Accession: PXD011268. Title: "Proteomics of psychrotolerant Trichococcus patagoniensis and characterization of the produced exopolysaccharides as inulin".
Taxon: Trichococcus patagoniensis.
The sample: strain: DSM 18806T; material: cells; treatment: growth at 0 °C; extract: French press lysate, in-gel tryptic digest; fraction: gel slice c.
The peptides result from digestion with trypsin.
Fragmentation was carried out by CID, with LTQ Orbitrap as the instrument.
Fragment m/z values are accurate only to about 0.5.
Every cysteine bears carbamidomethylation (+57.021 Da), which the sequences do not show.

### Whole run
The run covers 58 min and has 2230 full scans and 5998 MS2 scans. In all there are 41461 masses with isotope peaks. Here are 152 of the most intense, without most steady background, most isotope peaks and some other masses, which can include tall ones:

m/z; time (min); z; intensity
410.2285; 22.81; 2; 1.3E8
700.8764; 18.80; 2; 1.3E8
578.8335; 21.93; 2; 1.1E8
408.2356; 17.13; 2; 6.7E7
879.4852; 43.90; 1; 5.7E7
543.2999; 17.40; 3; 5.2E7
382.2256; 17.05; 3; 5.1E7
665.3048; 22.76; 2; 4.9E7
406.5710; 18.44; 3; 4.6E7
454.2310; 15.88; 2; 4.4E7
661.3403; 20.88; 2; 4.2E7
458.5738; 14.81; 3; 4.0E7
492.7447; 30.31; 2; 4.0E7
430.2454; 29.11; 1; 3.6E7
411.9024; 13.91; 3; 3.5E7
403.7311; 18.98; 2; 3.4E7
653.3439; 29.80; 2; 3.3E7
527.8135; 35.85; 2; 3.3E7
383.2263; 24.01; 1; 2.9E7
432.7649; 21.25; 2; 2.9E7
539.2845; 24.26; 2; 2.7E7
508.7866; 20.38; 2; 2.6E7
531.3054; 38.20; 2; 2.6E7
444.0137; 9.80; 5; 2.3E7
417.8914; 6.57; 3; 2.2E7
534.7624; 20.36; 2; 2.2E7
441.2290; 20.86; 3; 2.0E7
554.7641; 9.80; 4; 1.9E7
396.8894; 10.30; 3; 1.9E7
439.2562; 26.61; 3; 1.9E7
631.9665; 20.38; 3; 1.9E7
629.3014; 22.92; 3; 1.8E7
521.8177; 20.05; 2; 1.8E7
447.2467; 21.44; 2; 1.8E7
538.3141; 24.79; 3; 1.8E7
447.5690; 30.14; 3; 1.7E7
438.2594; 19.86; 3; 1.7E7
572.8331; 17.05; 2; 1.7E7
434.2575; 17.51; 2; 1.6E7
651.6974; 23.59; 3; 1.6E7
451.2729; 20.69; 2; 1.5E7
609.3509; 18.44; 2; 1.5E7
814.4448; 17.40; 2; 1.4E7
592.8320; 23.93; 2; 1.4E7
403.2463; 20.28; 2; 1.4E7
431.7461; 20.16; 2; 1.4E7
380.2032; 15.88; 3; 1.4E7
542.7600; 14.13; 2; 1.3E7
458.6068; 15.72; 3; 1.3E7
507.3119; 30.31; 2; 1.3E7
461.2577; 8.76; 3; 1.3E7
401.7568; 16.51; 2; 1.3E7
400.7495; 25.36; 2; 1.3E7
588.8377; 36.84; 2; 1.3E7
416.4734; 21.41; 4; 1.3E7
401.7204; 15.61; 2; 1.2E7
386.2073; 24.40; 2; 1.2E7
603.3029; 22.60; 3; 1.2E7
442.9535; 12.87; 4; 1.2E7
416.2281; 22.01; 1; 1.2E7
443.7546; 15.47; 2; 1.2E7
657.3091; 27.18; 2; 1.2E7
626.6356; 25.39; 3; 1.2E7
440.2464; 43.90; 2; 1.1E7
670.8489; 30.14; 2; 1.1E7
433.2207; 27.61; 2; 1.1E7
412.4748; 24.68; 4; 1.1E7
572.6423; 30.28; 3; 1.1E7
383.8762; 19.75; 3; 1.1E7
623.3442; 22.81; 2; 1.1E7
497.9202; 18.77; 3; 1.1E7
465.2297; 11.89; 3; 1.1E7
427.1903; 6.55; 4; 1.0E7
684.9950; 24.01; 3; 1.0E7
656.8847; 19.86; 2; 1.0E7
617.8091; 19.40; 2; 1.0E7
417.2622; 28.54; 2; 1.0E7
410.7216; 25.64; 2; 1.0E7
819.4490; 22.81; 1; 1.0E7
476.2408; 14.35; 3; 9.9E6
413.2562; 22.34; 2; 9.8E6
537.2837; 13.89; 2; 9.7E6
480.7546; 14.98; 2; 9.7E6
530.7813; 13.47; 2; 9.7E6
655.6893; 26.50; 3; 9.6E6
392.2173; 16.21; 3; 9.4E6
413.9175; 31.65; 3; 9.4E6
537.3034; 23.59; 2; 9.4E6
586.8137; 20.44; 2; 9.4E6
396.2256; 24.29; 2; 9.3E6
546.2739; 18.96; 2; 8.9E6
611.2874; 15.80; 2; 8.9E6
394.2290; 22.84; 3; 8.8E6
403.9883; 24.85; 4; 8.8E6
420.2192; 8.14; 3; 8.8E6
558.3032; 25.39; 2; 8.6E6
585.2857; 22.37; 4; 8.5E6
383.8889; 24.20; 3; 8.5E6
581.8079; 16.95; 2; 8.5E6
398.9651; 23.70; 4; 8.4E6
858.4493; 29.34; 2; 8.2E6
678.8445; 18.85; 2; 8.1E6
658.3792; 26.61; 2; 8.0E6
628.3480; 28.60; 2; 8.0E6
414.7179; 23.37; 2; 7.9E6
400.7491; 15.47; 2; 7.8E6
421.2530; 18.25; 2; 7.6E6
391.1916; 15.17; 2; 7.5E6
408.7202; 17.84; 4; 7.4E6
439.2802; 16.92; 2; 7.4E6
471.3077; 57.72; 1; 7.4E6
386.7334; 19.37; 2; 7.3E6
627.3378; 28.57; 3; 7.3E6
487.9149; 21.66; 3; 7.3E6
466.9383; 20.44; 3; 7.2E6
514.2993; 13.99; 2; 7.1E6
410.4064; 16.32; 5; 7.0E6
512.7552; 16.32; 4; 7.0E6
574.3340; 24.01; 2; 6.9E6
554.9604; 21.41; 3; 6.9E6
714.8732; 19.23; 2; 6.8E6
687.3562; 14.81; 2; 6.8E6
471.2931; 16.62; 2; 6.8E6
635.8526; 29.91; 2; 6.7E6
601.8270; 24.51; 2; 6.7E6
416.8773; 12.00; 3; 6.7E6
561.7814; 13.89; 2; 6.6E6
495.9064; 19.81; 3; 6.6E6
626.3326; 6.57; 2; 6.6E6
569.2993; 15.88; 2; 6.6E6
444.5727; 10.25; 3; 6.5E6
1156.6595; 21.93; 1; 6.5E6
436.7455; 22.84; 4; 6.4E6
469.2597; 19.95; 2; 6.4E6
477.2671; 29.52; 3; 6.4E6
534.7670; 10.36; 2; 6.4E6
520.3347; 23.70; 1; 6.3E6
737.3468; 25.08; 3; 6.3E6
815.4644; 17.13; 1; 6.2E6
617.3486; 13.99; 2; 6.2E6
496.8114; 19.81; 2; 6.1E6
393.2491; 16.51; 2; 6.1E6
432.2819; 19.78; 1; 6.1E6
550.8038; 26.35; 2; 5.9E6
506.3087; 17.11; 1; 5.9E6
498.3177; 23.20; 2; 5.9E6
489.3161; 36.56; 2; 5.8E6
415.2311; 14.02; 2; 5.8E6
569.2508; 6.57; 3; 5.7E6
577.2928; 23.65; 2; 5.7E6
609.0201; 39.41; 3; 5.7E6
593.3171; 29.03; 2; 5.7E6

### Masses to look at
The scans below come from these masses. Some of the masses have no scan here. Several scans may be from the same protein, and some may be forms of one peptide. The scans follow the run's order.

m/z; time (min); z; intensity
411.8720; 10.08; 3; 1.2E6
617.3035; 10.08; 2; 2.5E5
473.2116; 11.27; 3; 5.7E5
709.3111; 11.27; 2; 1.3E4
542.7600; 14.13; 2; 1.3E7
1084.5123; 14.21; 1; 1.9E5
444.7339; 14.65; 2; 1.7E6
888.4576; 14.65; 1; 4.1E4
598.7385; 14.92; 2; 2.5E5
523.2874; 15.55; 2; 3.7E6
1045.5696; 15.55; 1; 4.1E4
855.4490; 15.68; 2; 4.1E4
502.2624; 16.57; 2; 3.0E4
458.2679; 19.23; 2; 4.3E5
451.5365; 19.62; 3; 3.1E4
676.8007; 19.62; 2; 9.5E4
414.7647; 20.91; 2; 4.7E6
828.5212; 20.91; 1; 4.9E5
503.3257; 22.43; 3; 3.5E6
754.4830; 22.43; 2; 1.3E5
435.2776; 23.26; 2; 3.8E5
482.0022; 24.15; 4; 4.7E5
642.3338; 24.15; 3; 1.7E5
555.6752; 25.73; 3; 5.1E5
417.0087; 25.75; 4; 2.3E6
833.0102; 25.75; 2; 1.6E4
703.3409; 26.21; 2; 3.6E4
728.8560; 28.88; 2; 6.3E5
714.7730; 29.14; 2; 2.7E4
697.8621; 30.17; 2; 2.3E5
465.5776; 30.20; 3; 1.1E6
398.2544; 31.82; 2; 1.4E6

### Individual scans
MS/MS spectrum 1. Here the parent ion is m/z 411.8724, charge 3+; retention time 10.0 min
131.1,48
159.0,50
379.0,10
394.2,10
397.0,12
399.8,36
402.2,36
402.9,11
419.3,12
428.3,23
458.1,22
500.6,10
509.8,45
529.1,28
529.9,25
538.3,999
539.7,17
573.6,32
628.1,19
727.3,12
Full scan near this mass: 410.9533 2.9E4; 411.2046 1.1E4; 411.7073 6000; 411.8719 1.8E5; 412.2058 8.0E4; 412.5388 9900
What it could be:
  SAGYQVNTTHR [99%]
Interpreted peaks: 538.3 y9 2+ | 159.0 b2 | 131.1 a2 | 509.8 y8 2+ | 402.2 b8-H2O 2+ | 573.6 y10 2+ | 529.1 y9-H2O 2+ | 428.3 y7 2+ | 727.3 y6

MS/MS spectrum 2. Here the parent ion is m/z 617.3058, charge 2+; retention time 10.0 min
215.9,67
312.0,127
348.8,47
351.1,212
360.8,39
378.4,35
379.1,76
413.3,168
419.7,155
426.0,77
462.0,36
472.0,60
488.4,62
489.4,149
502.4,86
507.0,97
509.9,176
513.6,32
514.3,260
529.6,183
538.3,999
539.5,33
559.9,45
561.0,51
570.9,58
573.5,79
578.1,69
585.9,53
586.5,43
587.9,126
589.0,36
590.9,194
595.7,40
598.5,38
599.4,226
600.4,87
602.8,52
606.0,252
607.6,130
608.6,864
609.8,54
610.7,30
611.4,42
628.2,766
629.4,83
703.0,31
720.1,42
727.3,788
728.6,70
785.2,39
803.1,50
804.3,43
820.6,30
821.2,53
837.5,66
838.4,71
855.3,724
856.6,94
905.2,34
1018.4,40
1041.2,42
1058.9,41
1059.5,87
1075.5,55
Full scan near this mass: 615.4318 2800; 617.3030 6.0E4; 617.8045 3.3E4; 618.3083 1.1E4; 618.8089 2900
The same neutral mass as scan 1, in a different charge state and at about the same time. Shared peaks include that scan's y6, y8 2+ and y9 2+.
What it could be:
  SAGYQVNTTHR [99%]
Interpreted peaks: 538.3 y9 2+ | 608.6 parent-H2O 2+ | 727.3 y6 | 628.2 y5 | 855.3 y7 | 514.3 y4 | 606.0 b6 | 351.1 a4 | 509.9 y8 2+ | 413.3 y3 | 312.0 y2 | 507.0 b5 | 1059.5 b10 | 629.4 y5 isotope | 379.1 b4 | 838.4 y7-NH3 | 215.9 b3 | 837.5 y7-H2O | 1075.5 y9 | 821.2 b8 | 720.1 b7 | 1018.4 y8

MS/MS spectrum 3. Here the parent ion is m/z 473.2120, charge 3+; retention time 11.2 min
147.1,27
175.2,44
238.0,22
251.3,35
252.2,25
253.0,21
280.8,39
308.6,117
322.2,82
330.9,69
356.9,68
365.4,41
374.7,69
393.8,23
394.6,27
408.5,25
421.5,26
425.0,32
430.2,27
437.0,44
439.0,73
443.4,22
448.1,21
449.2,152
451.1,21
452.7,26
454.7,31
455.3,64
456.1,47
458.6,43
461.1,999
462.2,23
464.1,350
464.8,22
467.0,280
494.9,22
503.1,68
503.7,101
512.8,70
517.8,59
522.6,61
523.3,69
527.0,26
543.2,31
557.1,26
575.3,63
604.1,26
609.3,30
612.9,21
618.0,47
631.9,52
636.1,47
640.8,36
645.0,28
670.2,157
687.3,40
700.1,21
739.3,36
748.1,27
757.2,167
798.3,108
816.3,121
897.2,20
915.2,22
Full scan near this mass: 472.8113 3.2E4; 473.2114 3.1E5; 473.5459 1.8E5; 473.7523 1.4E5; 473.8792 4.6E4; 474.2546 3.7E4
What it could be:
  HLDHGTSFESCK [99%]
Interpreted peaks: 757.2 y6 | 670.2 y5 | 449.2 y8-H2O 2+ | 503.7 b9-H2O 2+ | 322.2 b6-H2O 2+ | 503.1 b4 | 640.8 y11 2+ | 147.1 y1 | 915.2 y8

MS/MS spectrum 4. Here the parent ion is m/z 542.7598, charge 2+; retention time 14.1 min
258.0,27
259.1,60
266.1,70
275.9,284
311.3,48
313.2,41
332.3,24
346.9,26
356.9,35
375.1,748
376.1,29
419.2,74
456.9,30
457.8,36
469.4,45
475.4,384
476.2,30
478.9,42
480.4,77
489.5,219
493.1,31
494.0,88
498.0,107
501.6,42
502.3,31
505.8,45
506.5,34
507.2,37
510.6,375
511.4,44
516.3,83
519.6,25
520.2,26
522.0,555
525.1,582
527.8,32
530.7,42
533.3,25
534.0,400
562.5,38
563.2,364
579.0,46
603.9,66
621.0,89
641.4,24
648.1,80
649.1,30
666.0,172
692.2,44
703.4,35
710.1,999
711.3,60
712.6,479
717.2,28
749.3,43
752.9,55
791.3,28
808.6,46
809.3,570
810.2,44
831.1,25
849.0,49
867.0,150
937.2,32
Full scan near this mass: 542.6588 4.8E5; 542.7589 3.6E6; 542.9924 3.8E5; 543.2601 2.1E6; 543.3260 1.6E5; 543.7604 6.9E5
What it could be:
  M(ox)QVFGSSNKA [99%]
Interpreted peaks: 710.1 y7 | 375.1 b3 | 809.3 y8 | 522.0 b4 | 534.0 parent-H2O 2+ | 563.2 y6 | 275.9 b2 | 666.0 b6 | 867.0 b8 | 498.0 b9 2+ | 494.0 a4 | 648.1 b6-H2O | 419.2 y4 | 711.3 y7 isotope | 579.0 b5 | 692.2 y7-H2O | 810.2 y8 isotope | 356.9 b3-H2O | 937.2 y9 | 376.1 b3 isotope | 791.3 y8-H2O | 258.0 b2-H2O

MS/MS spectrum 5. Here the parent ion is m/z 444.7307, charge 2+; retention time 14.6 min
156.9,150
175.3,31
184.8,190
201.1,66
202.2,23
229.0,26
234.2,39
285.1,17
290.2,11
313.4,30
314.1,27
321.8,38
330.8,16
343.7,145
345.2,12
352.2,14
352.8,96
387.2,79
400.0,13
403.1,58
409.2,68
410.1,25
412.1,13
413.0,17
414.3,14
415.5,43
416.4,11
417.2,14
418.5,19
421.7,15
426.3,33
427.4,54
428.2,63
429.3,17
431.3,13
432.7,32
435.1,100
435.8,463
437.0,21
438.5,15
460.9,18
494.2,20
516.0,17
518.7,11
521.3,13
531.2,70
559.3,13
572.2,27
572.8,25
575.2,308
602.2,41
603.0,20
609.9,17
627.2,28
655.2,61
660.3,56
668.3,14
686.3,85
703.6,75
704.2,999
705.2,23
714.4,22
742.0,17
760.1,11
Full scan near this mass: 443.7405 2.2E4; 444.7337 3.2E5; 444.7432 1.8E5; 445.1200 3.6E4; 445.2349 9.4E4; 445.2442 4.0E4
What it could be:
  AIEFGHSK [90%]
Interpreted peaks: 704.2 y6 | 435.8 parent-H2O 2+ | 575.2 y5 | 184.8 b2 | 156.9 a2 | 343.7 y6-H2O 2+ | 352.8 y6 2+ | 686.3 y6-H2O | 409.2 y7 2+ | 428.2 y4 | 655.2 b6 | 627.2 a6 | 314.1 b3 | 705.2 y6 isotope | 429.3 y4 isotope

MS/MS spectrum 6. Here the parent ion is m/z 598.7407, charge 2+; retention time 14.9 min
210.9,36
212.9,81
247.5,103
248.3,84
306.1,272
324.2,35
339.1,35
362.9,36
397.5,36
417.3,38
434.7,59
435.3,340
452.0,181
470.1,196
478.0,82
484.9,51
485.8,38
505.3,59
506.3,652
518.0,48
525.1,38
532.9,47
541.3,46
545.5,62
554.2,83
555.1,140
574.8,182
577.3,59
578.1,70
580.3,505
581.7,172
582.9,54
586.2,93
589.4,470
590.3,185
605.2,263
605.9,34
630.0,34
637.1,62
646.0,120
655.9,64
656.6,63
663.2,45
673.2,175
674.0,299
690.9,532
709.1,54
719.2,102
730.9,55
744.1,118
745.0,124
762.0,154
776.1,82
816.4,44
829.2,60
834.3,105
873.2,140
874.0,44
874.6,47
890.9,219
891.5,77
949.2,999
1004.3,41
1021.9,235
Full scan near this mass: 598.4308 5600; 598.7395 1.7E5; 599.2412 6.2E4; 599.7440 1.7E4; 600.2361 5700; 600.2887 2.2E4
What it could be:
  SCDDNVAEMR [99%]
Interpreted peaks: 949.2 y8 | 506.3 y4 | 690.9 b6 | 589.4 parent-H2O 2+ | 435.3 y3 | 674.0 b6-NH3 | 306.1 y2 | 605.2 y5 | 673.2 b6-H2O | 762.0 b7 | 873.2 b8-H2O | 555.1 y9 2+ | 745.0 b7-NH3 | 744.1 b7-H2O | 834.3 y7 | 719.2 y6 | 478.0 b4 | 1004.3 b9-H2O | 362.9 b3

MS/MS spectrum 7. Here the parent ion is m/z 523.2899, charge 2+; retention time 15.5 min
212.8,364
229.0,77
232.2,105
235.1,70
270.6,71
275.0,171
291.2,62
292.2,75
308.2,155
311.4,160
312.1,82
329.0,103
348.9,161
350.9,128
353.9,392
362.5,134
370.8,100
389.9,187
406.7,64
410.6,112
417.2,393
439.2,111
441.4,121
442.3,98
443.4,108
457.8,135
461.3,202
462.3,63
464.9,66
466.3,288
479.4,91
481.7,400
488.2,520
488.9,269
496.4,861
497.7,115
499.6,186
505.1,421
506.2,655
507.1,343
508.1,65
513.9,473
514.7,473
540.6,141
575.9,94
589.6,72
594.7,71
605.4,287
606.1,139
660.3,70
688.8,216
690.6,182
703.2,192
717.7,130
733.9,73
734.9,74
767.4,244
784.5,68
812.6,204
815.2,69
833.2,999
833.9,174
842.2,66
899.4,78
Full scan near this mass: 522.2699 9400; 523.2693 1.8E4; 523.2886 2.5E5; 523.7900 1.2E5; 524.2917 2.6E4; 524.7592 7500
What it could be:
  LVVEYAHSK [99%]
Interpreted peaks: 833.2 y7 | 513.9 parent-H2O 2+ | 417.2 y7 2+ | 212.8 b2 or y4-H2O 2+ | 605.4 y5 | 441.4 b4 or b8-H2O 2+ | 312.1 b3 | 899.4 b8 | 815.2 y7-H2O

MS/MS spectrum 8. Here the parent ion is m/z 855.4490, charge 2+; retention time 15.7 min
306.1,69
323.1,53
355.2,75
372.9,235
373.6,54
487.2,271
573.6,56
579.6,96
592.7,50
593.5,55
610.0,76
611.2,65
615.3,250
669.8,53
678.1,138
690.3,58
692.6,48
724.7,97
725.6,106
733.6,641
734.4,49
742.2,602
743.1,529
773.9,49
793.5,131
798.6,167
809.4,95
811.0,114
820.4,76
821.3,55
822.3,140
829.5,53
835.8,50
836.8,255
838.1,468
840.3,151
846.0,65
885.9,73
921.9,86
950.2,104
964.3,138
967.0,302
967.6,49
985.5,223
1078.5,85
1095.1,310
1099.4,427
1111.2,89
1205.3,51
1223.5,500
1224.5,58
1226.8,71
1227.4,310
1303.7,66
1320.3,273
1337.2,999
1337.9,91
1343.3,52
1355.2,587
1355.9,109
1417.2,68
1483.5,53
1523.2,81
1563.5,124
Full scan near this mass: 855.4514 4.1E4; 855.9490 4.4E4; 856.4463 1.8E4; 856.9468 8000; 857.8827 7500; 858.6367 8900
What it could be:
  IIQQQNELQQNPEK [99%]
Interpreted peaks: 742.2 y12 2+ | 1355.2 y11 | 1223.5 b10 | 1099.4 y9 | 1227.4 y10 | 487.2 y4 | 615.3 y5 | 372.9 y3 | 985.5 y8 | 798.6 y13 2+ | 678.1 y11 2+ | 1563.5 b13 | 950.2 b8-NH3 | 1078.5 b9-NH3 | 355.2 b3 | 1224.5 b10 isotope | 1483.5 y12 | 1205.3 b10-H2O

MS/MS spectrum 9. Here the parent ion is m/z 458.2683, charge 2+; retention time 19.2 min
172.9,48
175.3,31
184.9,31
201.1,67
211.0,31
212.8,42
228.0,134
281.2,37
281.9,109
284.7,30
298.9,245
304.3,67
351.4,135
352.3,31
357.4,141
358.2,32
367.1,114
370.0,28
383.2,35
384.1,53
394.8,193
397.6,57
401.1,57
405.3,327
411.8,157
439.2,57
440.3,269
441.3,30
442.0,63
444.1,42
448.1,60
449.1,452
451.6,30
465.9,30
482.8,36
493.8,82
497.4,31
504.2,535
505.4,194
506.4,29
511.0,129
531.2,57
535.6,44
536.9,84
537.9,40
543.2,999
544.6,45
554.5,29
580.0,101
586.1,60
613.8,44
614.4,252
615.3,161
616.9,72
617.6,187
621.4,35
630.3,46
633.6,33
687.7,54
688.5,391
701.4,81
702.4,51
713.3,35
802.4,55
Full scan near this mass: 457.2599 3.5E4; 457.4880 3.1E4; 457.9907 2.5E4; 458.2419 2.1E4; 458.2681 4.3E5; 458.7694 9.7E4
What it could be:
  LNALVTER [99%]
Interpreted peaks: 504.2 y4 | 449.1 parent-H2O 2+ | 688.5 y6 | 405.3 y3 | 298.9 b3 | 505.4 y4 isotope | 228.0 b2 | 281.9 b3-NH3 | 802.4 y7 | 211.0 b2-NH3

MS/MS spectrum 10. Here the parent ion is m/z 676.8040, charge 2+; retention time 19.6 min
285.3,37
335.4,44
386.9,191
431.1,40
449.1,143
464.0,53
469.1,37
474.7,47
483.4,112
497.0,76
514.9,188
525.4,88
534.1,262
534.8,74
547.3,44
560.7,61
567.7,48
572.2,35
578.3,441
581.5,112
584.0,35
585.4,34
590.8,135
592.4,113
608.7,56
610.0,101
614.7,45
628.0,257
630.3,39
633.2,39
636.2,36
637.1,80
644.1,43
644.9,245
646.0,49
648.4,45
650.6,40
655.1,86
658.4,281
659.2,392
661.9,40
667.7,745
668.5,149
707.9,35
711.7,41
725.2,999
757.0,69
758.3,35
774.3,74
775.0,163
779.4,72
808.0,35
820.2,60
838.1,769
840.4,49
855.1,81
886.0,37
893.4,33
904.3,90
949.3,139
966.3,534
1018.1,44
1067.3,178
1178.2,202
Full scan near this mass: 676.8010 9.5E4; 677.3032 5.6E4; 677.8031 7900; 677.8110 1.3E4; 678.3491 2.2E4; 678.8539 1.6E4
What it could be:
  GDLTQLM(ox)ENCR [99%]
Interpreted peaks: 725.2 y5 | 838.1 y6 | 667.7 parent-H2O 2+ | 966.3 y7 | 578.3 y4 | 534.1 y8 2+ | 628.0 b6 | 1178.2 b10 | 386.9 b4 | 514.9 b5 | 1067.3 y8 | 775.0 b7 | 449.1 y3 | 949.3 y7-NH3 | 590.8 y9 2+ | 610.0 b6-H2O | 904.3 b8 | 497.0 b5-H2O | 757.0 b7-H2O | 820.2 y6-H2O | 431.1 y3-H2O

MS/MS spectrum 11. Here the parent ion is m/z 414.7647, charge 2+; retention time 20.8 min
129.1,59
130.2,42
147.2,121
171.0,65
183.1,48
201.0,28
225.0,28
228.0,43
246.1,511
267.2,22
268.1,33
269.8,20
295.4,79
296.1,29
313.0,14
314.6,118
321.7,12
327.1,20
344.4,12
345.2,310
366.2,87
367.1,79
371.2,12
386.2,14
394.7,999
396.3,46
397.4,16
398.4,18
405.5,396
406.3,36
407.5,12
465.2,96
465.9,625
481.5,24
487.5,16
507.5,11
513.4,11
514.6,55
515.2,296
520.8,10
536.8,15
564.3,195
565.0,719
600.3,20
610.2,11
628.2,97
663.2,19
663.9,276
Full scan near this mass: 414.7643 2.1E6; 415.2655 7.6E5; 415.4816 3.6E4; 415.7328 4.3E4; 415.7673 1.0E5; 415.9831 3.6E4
What it could be:
  EAIVAVVK [98%]
Interpreted peaks: 246.1 y2 | 405.5 parent-H2O 2+ | 345.2 y3 | 515.2 y5 | 147.2 y1 | 314.6 y6 2+ | 628.2 y6 | 129.1 y1-H2O | 183.1 b2-H2O | 296.1 b3-H2O | 201.0 b2 | 327.1 y3-H2O

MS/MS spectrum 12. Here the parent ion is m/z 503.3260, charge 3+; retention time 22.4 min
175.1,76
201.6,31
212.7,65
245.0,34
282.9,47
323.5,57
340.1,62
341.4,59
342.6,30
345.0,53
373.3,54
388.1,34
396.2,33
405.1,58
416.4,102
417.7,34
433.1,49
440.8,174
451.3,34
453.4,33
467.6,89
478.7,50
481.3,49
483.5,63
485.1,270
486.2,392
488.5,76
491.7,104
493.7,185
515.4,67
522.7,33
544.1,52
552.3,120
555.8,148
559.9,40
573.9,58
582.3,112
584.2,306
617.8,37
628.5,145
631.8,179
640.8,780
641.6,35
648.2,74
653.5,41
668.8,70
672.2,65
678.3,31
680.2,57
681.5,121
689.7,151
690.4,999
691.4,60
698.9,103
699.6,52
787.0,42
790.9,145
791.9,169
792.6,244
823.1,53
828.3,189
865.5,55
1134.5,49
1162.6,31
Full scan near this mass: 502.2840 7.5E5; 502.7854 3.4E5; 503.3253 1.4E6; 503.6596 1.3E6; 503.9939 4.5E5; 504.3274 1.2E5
What it could be:
  KVIGPGKEAIVAVVK [99%]
Interpreted peaks: 690.4 y14 2+ | 640.8 y13 2+ | 584.2 y12 2+ | 828.3 y8 | 631.8 b13 2+ or y13-H2O 2+ | 440.8 b9 2+ | 555.8 y11 2+ | 628.5 y6 | 681.5 b14 2+ or y14-H2O 2+ | 552.3 b6 | 582.3 b12 2+ | 416.4 y4 | 515.4 y5 | 699.6 y7 | 478.7 y9 2+

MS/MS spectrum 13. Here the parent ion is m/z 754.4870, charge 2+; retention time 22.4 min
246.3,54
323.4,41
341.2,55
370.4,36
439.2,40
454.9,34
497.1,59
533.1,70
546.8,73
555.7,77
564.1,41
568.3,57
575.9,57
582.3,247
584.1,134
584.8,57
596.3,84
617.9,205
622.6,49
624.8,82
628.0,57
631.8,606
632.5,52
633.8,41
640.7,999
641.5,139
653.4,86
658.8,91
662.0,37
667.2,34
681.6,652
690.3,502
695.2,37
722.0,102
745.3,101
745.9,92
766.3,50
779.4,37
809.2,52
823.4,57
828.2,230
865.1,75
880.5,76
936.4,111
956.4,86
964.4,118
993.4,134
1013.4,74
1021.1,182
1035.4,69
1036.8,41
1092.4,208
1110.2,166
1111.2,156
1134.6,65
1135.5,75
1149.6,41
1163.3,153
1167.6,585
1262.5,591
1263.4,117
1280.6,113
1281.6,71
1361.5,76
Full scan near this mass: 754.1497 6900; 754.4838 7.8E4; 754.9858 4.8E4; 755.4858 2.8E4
The same neutral mass as scan 12, in a different charge state and at about the same time. The peaks in common include that scan's b12 2+, y8, y11 2+, y12 2+, y13 2+ and y14 2+.
What it could be:
  KVIGPGKEAIVAVVK [99%]
Interpreted peaks: 640.7 y13 2+ | 681.6 b14 2+ or y14-H2O 2+ | 631.8 b13 2+ or y13-H2O 2+ | 1262.5 b13 | 1167.6 y12 | 690.3 y14 2+ | 582.3 b12 2+ | 828.2 y8 | 1092.4 b11 | 1110.2 y11 | 1163.3 b12 | 584.1 y12 2+ | 993.4 b10 | 1263.4 b13 isotope | 1280.6 y13 | 745.3 parent-H2O 2+ | 956.4 y9 | 555.7 y11 2+ | 1135.5 a12 | 1013.4 y10 | 1281.6 y13 isotope | 628.0 y6 | 809.2 b8 | 1149.6 y12-H2O

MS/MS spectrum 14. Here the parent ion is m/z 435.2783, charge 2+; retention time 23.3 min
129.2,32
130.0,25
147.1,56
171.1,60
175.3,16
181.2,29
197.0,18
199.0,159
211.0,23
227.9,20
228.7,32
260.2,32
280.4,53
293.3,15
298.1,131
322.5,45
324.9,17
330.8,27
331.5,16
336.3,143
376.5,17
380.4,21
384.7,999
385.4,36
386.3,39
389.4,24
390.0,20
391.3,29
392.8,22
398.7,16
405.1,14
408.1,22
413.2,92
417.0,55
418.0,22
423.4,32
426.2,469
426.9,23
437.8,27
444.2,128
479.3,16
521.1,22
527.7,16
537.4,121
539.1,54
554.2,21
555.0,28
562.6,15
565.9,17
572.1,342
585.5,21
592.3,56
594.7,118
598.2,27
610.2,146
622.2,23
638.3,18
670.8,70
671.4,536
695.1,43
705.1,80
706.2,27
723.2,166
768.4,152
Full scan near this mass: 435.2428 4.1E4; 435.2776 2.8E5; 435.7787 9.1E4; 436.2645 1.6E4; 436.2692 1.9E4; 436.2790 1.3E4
What it could be:
  TPVQIALK [99%]
Interpreted peaks: 384.7 y7 2+ | 671.4 y6 | 572.1 y5 | 723.2 b7 | 199.0 b2 | 768.4 y7 | 610.2 b6 | 336.3 y6 2+ | 298.1 b3 | 444.2 y4 | 171.1 a2 | 592.3 b6-H2O | 147.1 y1 | 260.2 y2 | 408.1 b4-H2O

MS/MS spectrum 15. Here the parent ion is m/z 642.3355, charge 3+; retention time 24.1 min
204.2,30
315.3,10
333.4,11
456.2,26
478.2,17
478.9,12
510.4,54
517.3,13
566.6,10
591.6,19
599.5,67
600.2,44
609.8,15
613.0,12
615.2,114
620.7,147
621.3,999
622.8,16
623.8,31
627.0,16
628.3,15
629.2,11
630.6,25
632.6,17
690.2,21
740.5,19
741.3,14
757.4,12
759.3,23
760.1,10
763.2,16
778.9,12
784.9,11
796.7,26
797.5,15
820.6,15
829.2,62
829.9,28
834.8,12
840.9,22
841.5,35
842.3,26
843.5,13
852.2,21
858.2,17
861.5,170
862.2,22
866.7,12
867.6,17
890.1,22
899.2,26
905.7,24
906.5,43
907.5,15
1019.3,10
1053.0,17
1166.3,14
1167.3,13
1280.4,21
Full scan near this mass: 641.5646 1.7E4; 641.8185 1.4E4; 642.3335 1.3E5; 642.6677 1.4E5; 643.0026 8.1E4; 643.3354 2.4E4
What it could be:
  SRLVSM(ox)TDM(ox)LNKALEGK [99%]
Interpreted peaks: 861.5 b15 2+ | 510.4 y9 2+ | 906.5 b8 | 841.5 y15 2+ | 204.2 y2 | 456.2 b4 | 759.3 y7 | 890.1 b16 2+ | 690.2 b6 | 1280.4 b11 | 907.5 b8 isotope | 760.1 y7 isotope

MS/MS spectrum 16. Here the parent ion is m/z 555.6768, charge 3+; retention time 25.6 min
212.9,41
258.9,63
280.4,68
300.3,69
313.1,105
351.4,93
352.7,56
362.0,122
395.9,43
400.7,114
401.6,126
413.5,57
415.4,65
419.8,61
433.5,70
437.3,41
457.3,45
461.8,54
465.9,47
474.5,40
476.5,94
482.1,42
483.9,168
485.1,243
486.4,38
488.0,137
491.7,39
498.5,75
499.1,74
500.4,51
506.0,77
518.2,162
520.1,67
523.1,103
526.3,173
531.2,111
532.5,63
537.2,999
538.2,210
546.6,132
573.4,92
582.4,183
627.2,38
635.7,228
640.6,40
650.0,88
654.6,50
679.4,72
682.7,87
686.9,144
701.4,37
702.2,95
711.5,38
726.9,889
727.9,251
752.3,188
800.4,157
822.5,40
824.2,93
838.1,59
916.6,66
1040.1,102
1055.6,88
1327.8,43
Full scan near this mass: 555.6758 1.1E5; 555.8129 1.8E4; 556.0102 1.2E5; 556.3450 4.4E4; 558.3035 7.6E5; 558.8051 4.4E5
What it could be:
  VIGPGKEAIVAVVKER [90%]
Interpreted peaks: 726.9 y14 2+ | 485.1 y14 3+ | 752.3 b8 | 483.9 y9-H2O 2+ | 518.2 b11 2+ | 800.4 y7 | 400.7 y7 2+ | 531.2 y4 | 351.4 y6 2+ | 650.0 y12 2+ | 457.3 y8 2+ | 701.4 y6

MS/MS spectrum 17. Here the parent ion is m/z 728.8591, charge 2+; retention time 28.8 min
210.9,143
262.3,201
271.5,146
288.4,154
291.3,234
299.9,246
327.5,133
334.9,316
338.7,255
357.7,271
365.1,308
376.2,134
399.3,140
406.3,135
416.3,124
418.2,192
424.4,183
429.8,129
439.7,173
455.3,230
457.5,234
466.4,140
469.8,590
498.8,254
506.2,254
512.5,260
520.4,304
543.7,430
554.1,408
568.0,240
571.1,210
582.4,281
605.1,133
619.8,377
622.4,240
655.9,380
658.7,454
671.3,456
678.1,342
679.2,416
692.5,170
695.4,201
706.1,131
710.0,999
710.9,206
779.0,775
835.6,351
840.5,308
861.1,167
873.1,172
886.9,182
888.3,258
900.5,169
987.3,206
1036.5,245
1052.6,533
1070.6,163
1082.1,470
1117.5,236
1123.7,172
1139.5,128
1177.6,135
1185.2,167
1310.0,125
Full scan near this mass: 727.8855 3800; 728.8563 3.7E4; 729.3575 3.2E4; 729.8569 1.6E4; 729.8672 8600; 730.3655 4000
What it could be:
  SAIDAGYSSVMIDK [99%]
Interpreted peaks: 779.0 y7 | 1082.1 b11 | 678.1 b7 | 506.2 y4 | 1185.2 y11 | 605.1 y5

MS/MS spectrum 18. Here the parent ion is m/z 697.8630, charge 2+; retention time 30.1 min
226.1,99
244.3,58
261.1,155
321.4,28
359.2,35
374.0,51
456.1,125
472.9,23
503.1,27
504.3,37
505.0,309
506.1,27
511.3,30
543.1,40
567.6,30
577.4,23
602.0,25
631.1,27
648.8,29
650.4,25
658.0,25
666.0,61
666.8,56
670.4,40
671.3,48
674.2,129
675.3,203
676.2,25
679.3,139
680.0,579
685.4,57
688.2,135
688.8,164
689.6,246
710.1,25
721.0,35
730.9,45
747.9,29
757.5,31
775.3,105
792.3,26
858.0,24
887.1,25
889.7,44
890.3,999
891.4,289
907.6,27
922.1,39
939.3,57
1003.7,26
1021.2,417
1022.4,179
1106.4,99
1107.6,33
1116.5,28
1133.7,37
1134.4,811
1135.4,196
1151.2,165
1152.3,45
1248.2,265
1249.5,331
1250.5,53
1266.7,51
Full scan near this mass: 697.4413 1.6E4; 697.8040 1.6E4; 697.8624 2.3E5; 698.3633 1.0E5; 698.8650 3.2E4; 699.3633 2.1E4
What it could be:
  SRLVSMTDMLNK [99%]
Interpreted peaks: 890.3 b8 | 1134.4 b10 | 1021.2 b9 | 505.0 y4 | 891.4 b8 isotope | 1248.2 b11 | 689.6 parent-NH3 2+ | 1135.4 b10 isotope | 1151.2 y10 | 688.8 parent-H2O 2+ | 261.1 y2 | 674.2 b6 | 456.1 b4 | 775.3 b7 | 226.1 b2-H2O | 1106.4 a10 | 939.3 y8 | 374.0 y3 | 1152.3 y10 isotope | 543.1 b5 | 1116.5 b10-H2O | 506.1 y4 isotope | 602.0 y5-H2O

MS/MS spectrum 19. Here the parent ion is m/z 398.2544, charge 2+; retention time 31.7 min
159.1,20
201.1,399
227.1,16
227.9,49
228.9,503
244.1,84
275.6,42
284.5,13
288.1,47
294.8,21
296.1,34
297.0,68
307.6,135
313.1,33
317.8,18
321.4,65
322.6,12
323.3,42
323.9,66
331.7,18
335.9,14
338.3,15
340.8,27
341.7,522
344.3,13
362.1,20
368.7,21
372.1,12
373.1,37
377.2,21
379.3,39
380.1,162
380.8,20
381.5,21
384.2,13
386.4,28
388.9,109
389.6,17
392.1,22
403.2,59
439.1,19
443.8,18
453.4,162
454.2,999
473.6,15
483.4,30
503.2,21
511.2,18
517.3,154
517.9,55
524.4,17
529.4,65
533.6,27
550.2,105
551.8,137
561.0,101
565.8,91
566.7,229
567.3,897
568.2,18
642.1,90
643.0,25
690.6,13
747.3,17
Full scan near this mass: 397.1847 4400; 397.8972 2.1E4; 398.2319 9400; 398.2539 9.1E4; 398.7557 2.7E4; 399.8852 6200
What it could be:
  DLIPIPK [90%]
Interpreted peaks: 454.2 y4 | 567.3 y5 | 228.9 b2 | 201.1 a2 | 550.2 y5-NH3 | 244.1 y2 | 340.8 y6 2+ | 568.2 y5 isotope

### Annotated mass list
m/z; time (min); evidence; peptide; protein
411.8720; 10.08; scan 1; SAGYQVNTTHR; UPF0042 nucleotide-binding protein (A0A2T5IME8)
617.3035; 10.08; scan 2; SAGYQVNTTHR; UPF0042 nucleotide-binding protein (A0A2T5IME8)
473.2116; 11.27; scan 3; HLDHGTSFESCK; Fructose-bisphosphate aldolase (A0A2T5IF45)
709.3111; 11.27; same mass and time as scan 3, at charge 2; HLDHGTSFESCK; Fructose-bisphosphate aldolase (A0A2T5IF45)
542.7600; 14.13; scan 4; M(ox)QVFGSSNKA; Fructose-bisphosphate aldolase (A0A2T5IF45)
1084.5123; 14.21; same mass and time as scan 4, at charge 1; M(ox)QVFGSSNKA; Fructose-bisphosphate aldolase (A0A2T5IF45)
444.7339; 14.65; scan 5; AIEFGHSK; Fructose-bisphosphate aldolase (A0A2T5IF45)
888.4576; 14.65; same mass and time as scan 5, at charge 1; AIEFGHSK; Fructose-bisphosphate aldolase (A0A2T5IF45)
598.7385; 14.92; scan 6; SCDDNVAEMR; Aminotransferase (A0A2T5IPG3)
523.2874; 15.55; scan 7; LVVEYAHSK; Fructose-bisphosphate aldolase (A0A2T5IF45)
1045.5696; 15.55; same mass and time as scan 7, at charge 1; LVVEYAHSK; Fructose-bisphosphate aldolase (A0A2T5IF45)
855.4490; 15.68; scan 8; IIQQQNELQQNPEK; Type IV pilus assembly protein PilM (A0A2T5IQB4)
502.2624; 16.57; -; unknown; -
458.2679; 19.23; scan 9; LNALVTER; Type IV pilus assembly protein PilM (A0A2T5IQB4)
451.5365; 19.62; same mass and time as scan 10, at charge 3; GDLTQLM(ox)ENCR; Diketogulonate reductase-like aldo/keto reductase (A0A2T5IJY5)
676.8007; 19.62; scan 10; GDLTQLM(ox)ENCR; Diketogulonate reductase-like aldo/keto reductase (A0A2T5IJY5)
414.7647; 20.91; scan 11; EAIVAVVK; Fructose-bisphosphate aldolase (A0A2T5IF45)
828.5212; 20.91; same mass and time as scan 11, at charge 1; EAIVAVVK; Fructose-bisphosphate aldolase (A0A2T5IF45)
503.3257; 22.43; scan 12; KVIGPGKEAIVAVVK; Fructose-bisphosphate aldolase (A0A2T5IF45)
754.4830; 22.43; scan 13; KVIGPGKEAIVAVVK; Fructose-bisphosphate aldolase (A0A2T5IF45)
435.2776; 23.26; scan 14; TPVQIALK; Diketogulonate reductase-like aldo/keto reductase (A0A2T5IJY5)
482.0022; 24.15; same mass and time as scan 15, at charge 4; SRLVSM(ox)TDM(ox)LNKALEGK; Fructose-bisphosphate aldolase (A0A2T5IF45)
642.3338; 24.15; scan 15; SRLVSM(ox)TDM(ox)LNKALEGK; Fructose-bisphosphate aldolase (A0A2T5IF45)
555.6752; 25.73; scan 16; VIGPGKEAIVAVVKER; Fructose-bisphosphate aldolase (A0A2T5IF45)
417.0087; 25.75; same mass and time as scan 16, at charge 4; VIGPGKEAIVAVVKER; Fructose-bisphosphate aldolase (A0A2T5IF45)
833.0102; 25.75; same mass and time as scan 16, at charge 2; VIGPGKEAIVAVVKER; Fructose-bisphosphate aldolase (A0A2T5IF45)
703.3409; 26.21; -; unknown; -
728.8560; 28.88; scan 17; SAIDAGYSSVMIDK; Fructose-bisphosphate aldolase (A0A2T5IF45)
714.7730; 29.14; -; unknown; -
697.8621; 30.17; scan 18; SRLVSMTDMLNK; Fructose-bisphosphate aldolase (A0A2T5IF45)
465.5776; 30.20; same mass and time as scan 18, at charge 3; SRLVSMTDMLNK; Fructose-bisphosphate aldolase (A0A2T5IF45)
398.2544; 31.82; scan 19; DLIPIPK; Diketogulonate reductase-like aldo/keto reductase (A0A2T5IJY5)

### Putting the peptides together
- Scans 3, 4, 5, 7, 11, 12, 13, 15, 16, 17 and 18: 10 peptides of Fructose-bisphosphate aldolase (C8U37_11733, A0A2T5IF45). These scans cover residues 2-18, 84-109, 123-131, 222-229 and 259-285 of its 285 residues.
- Scans 8 and 9: 2 peptides of Type IV pilus assembly protein PilM (C8U37_102109, A0A2T5IQB4). These scans cover residues 58-65 and 169-182 of its 340 residues.
- Scans 10, 14 and 19: 3 peptides of Diketogulonate reductase-like aldo/keto reductase (C8U37_11043, A0A2T5IJY5). These scans cover residues 150-160, 217-224 and 230-236 of its 292 residues.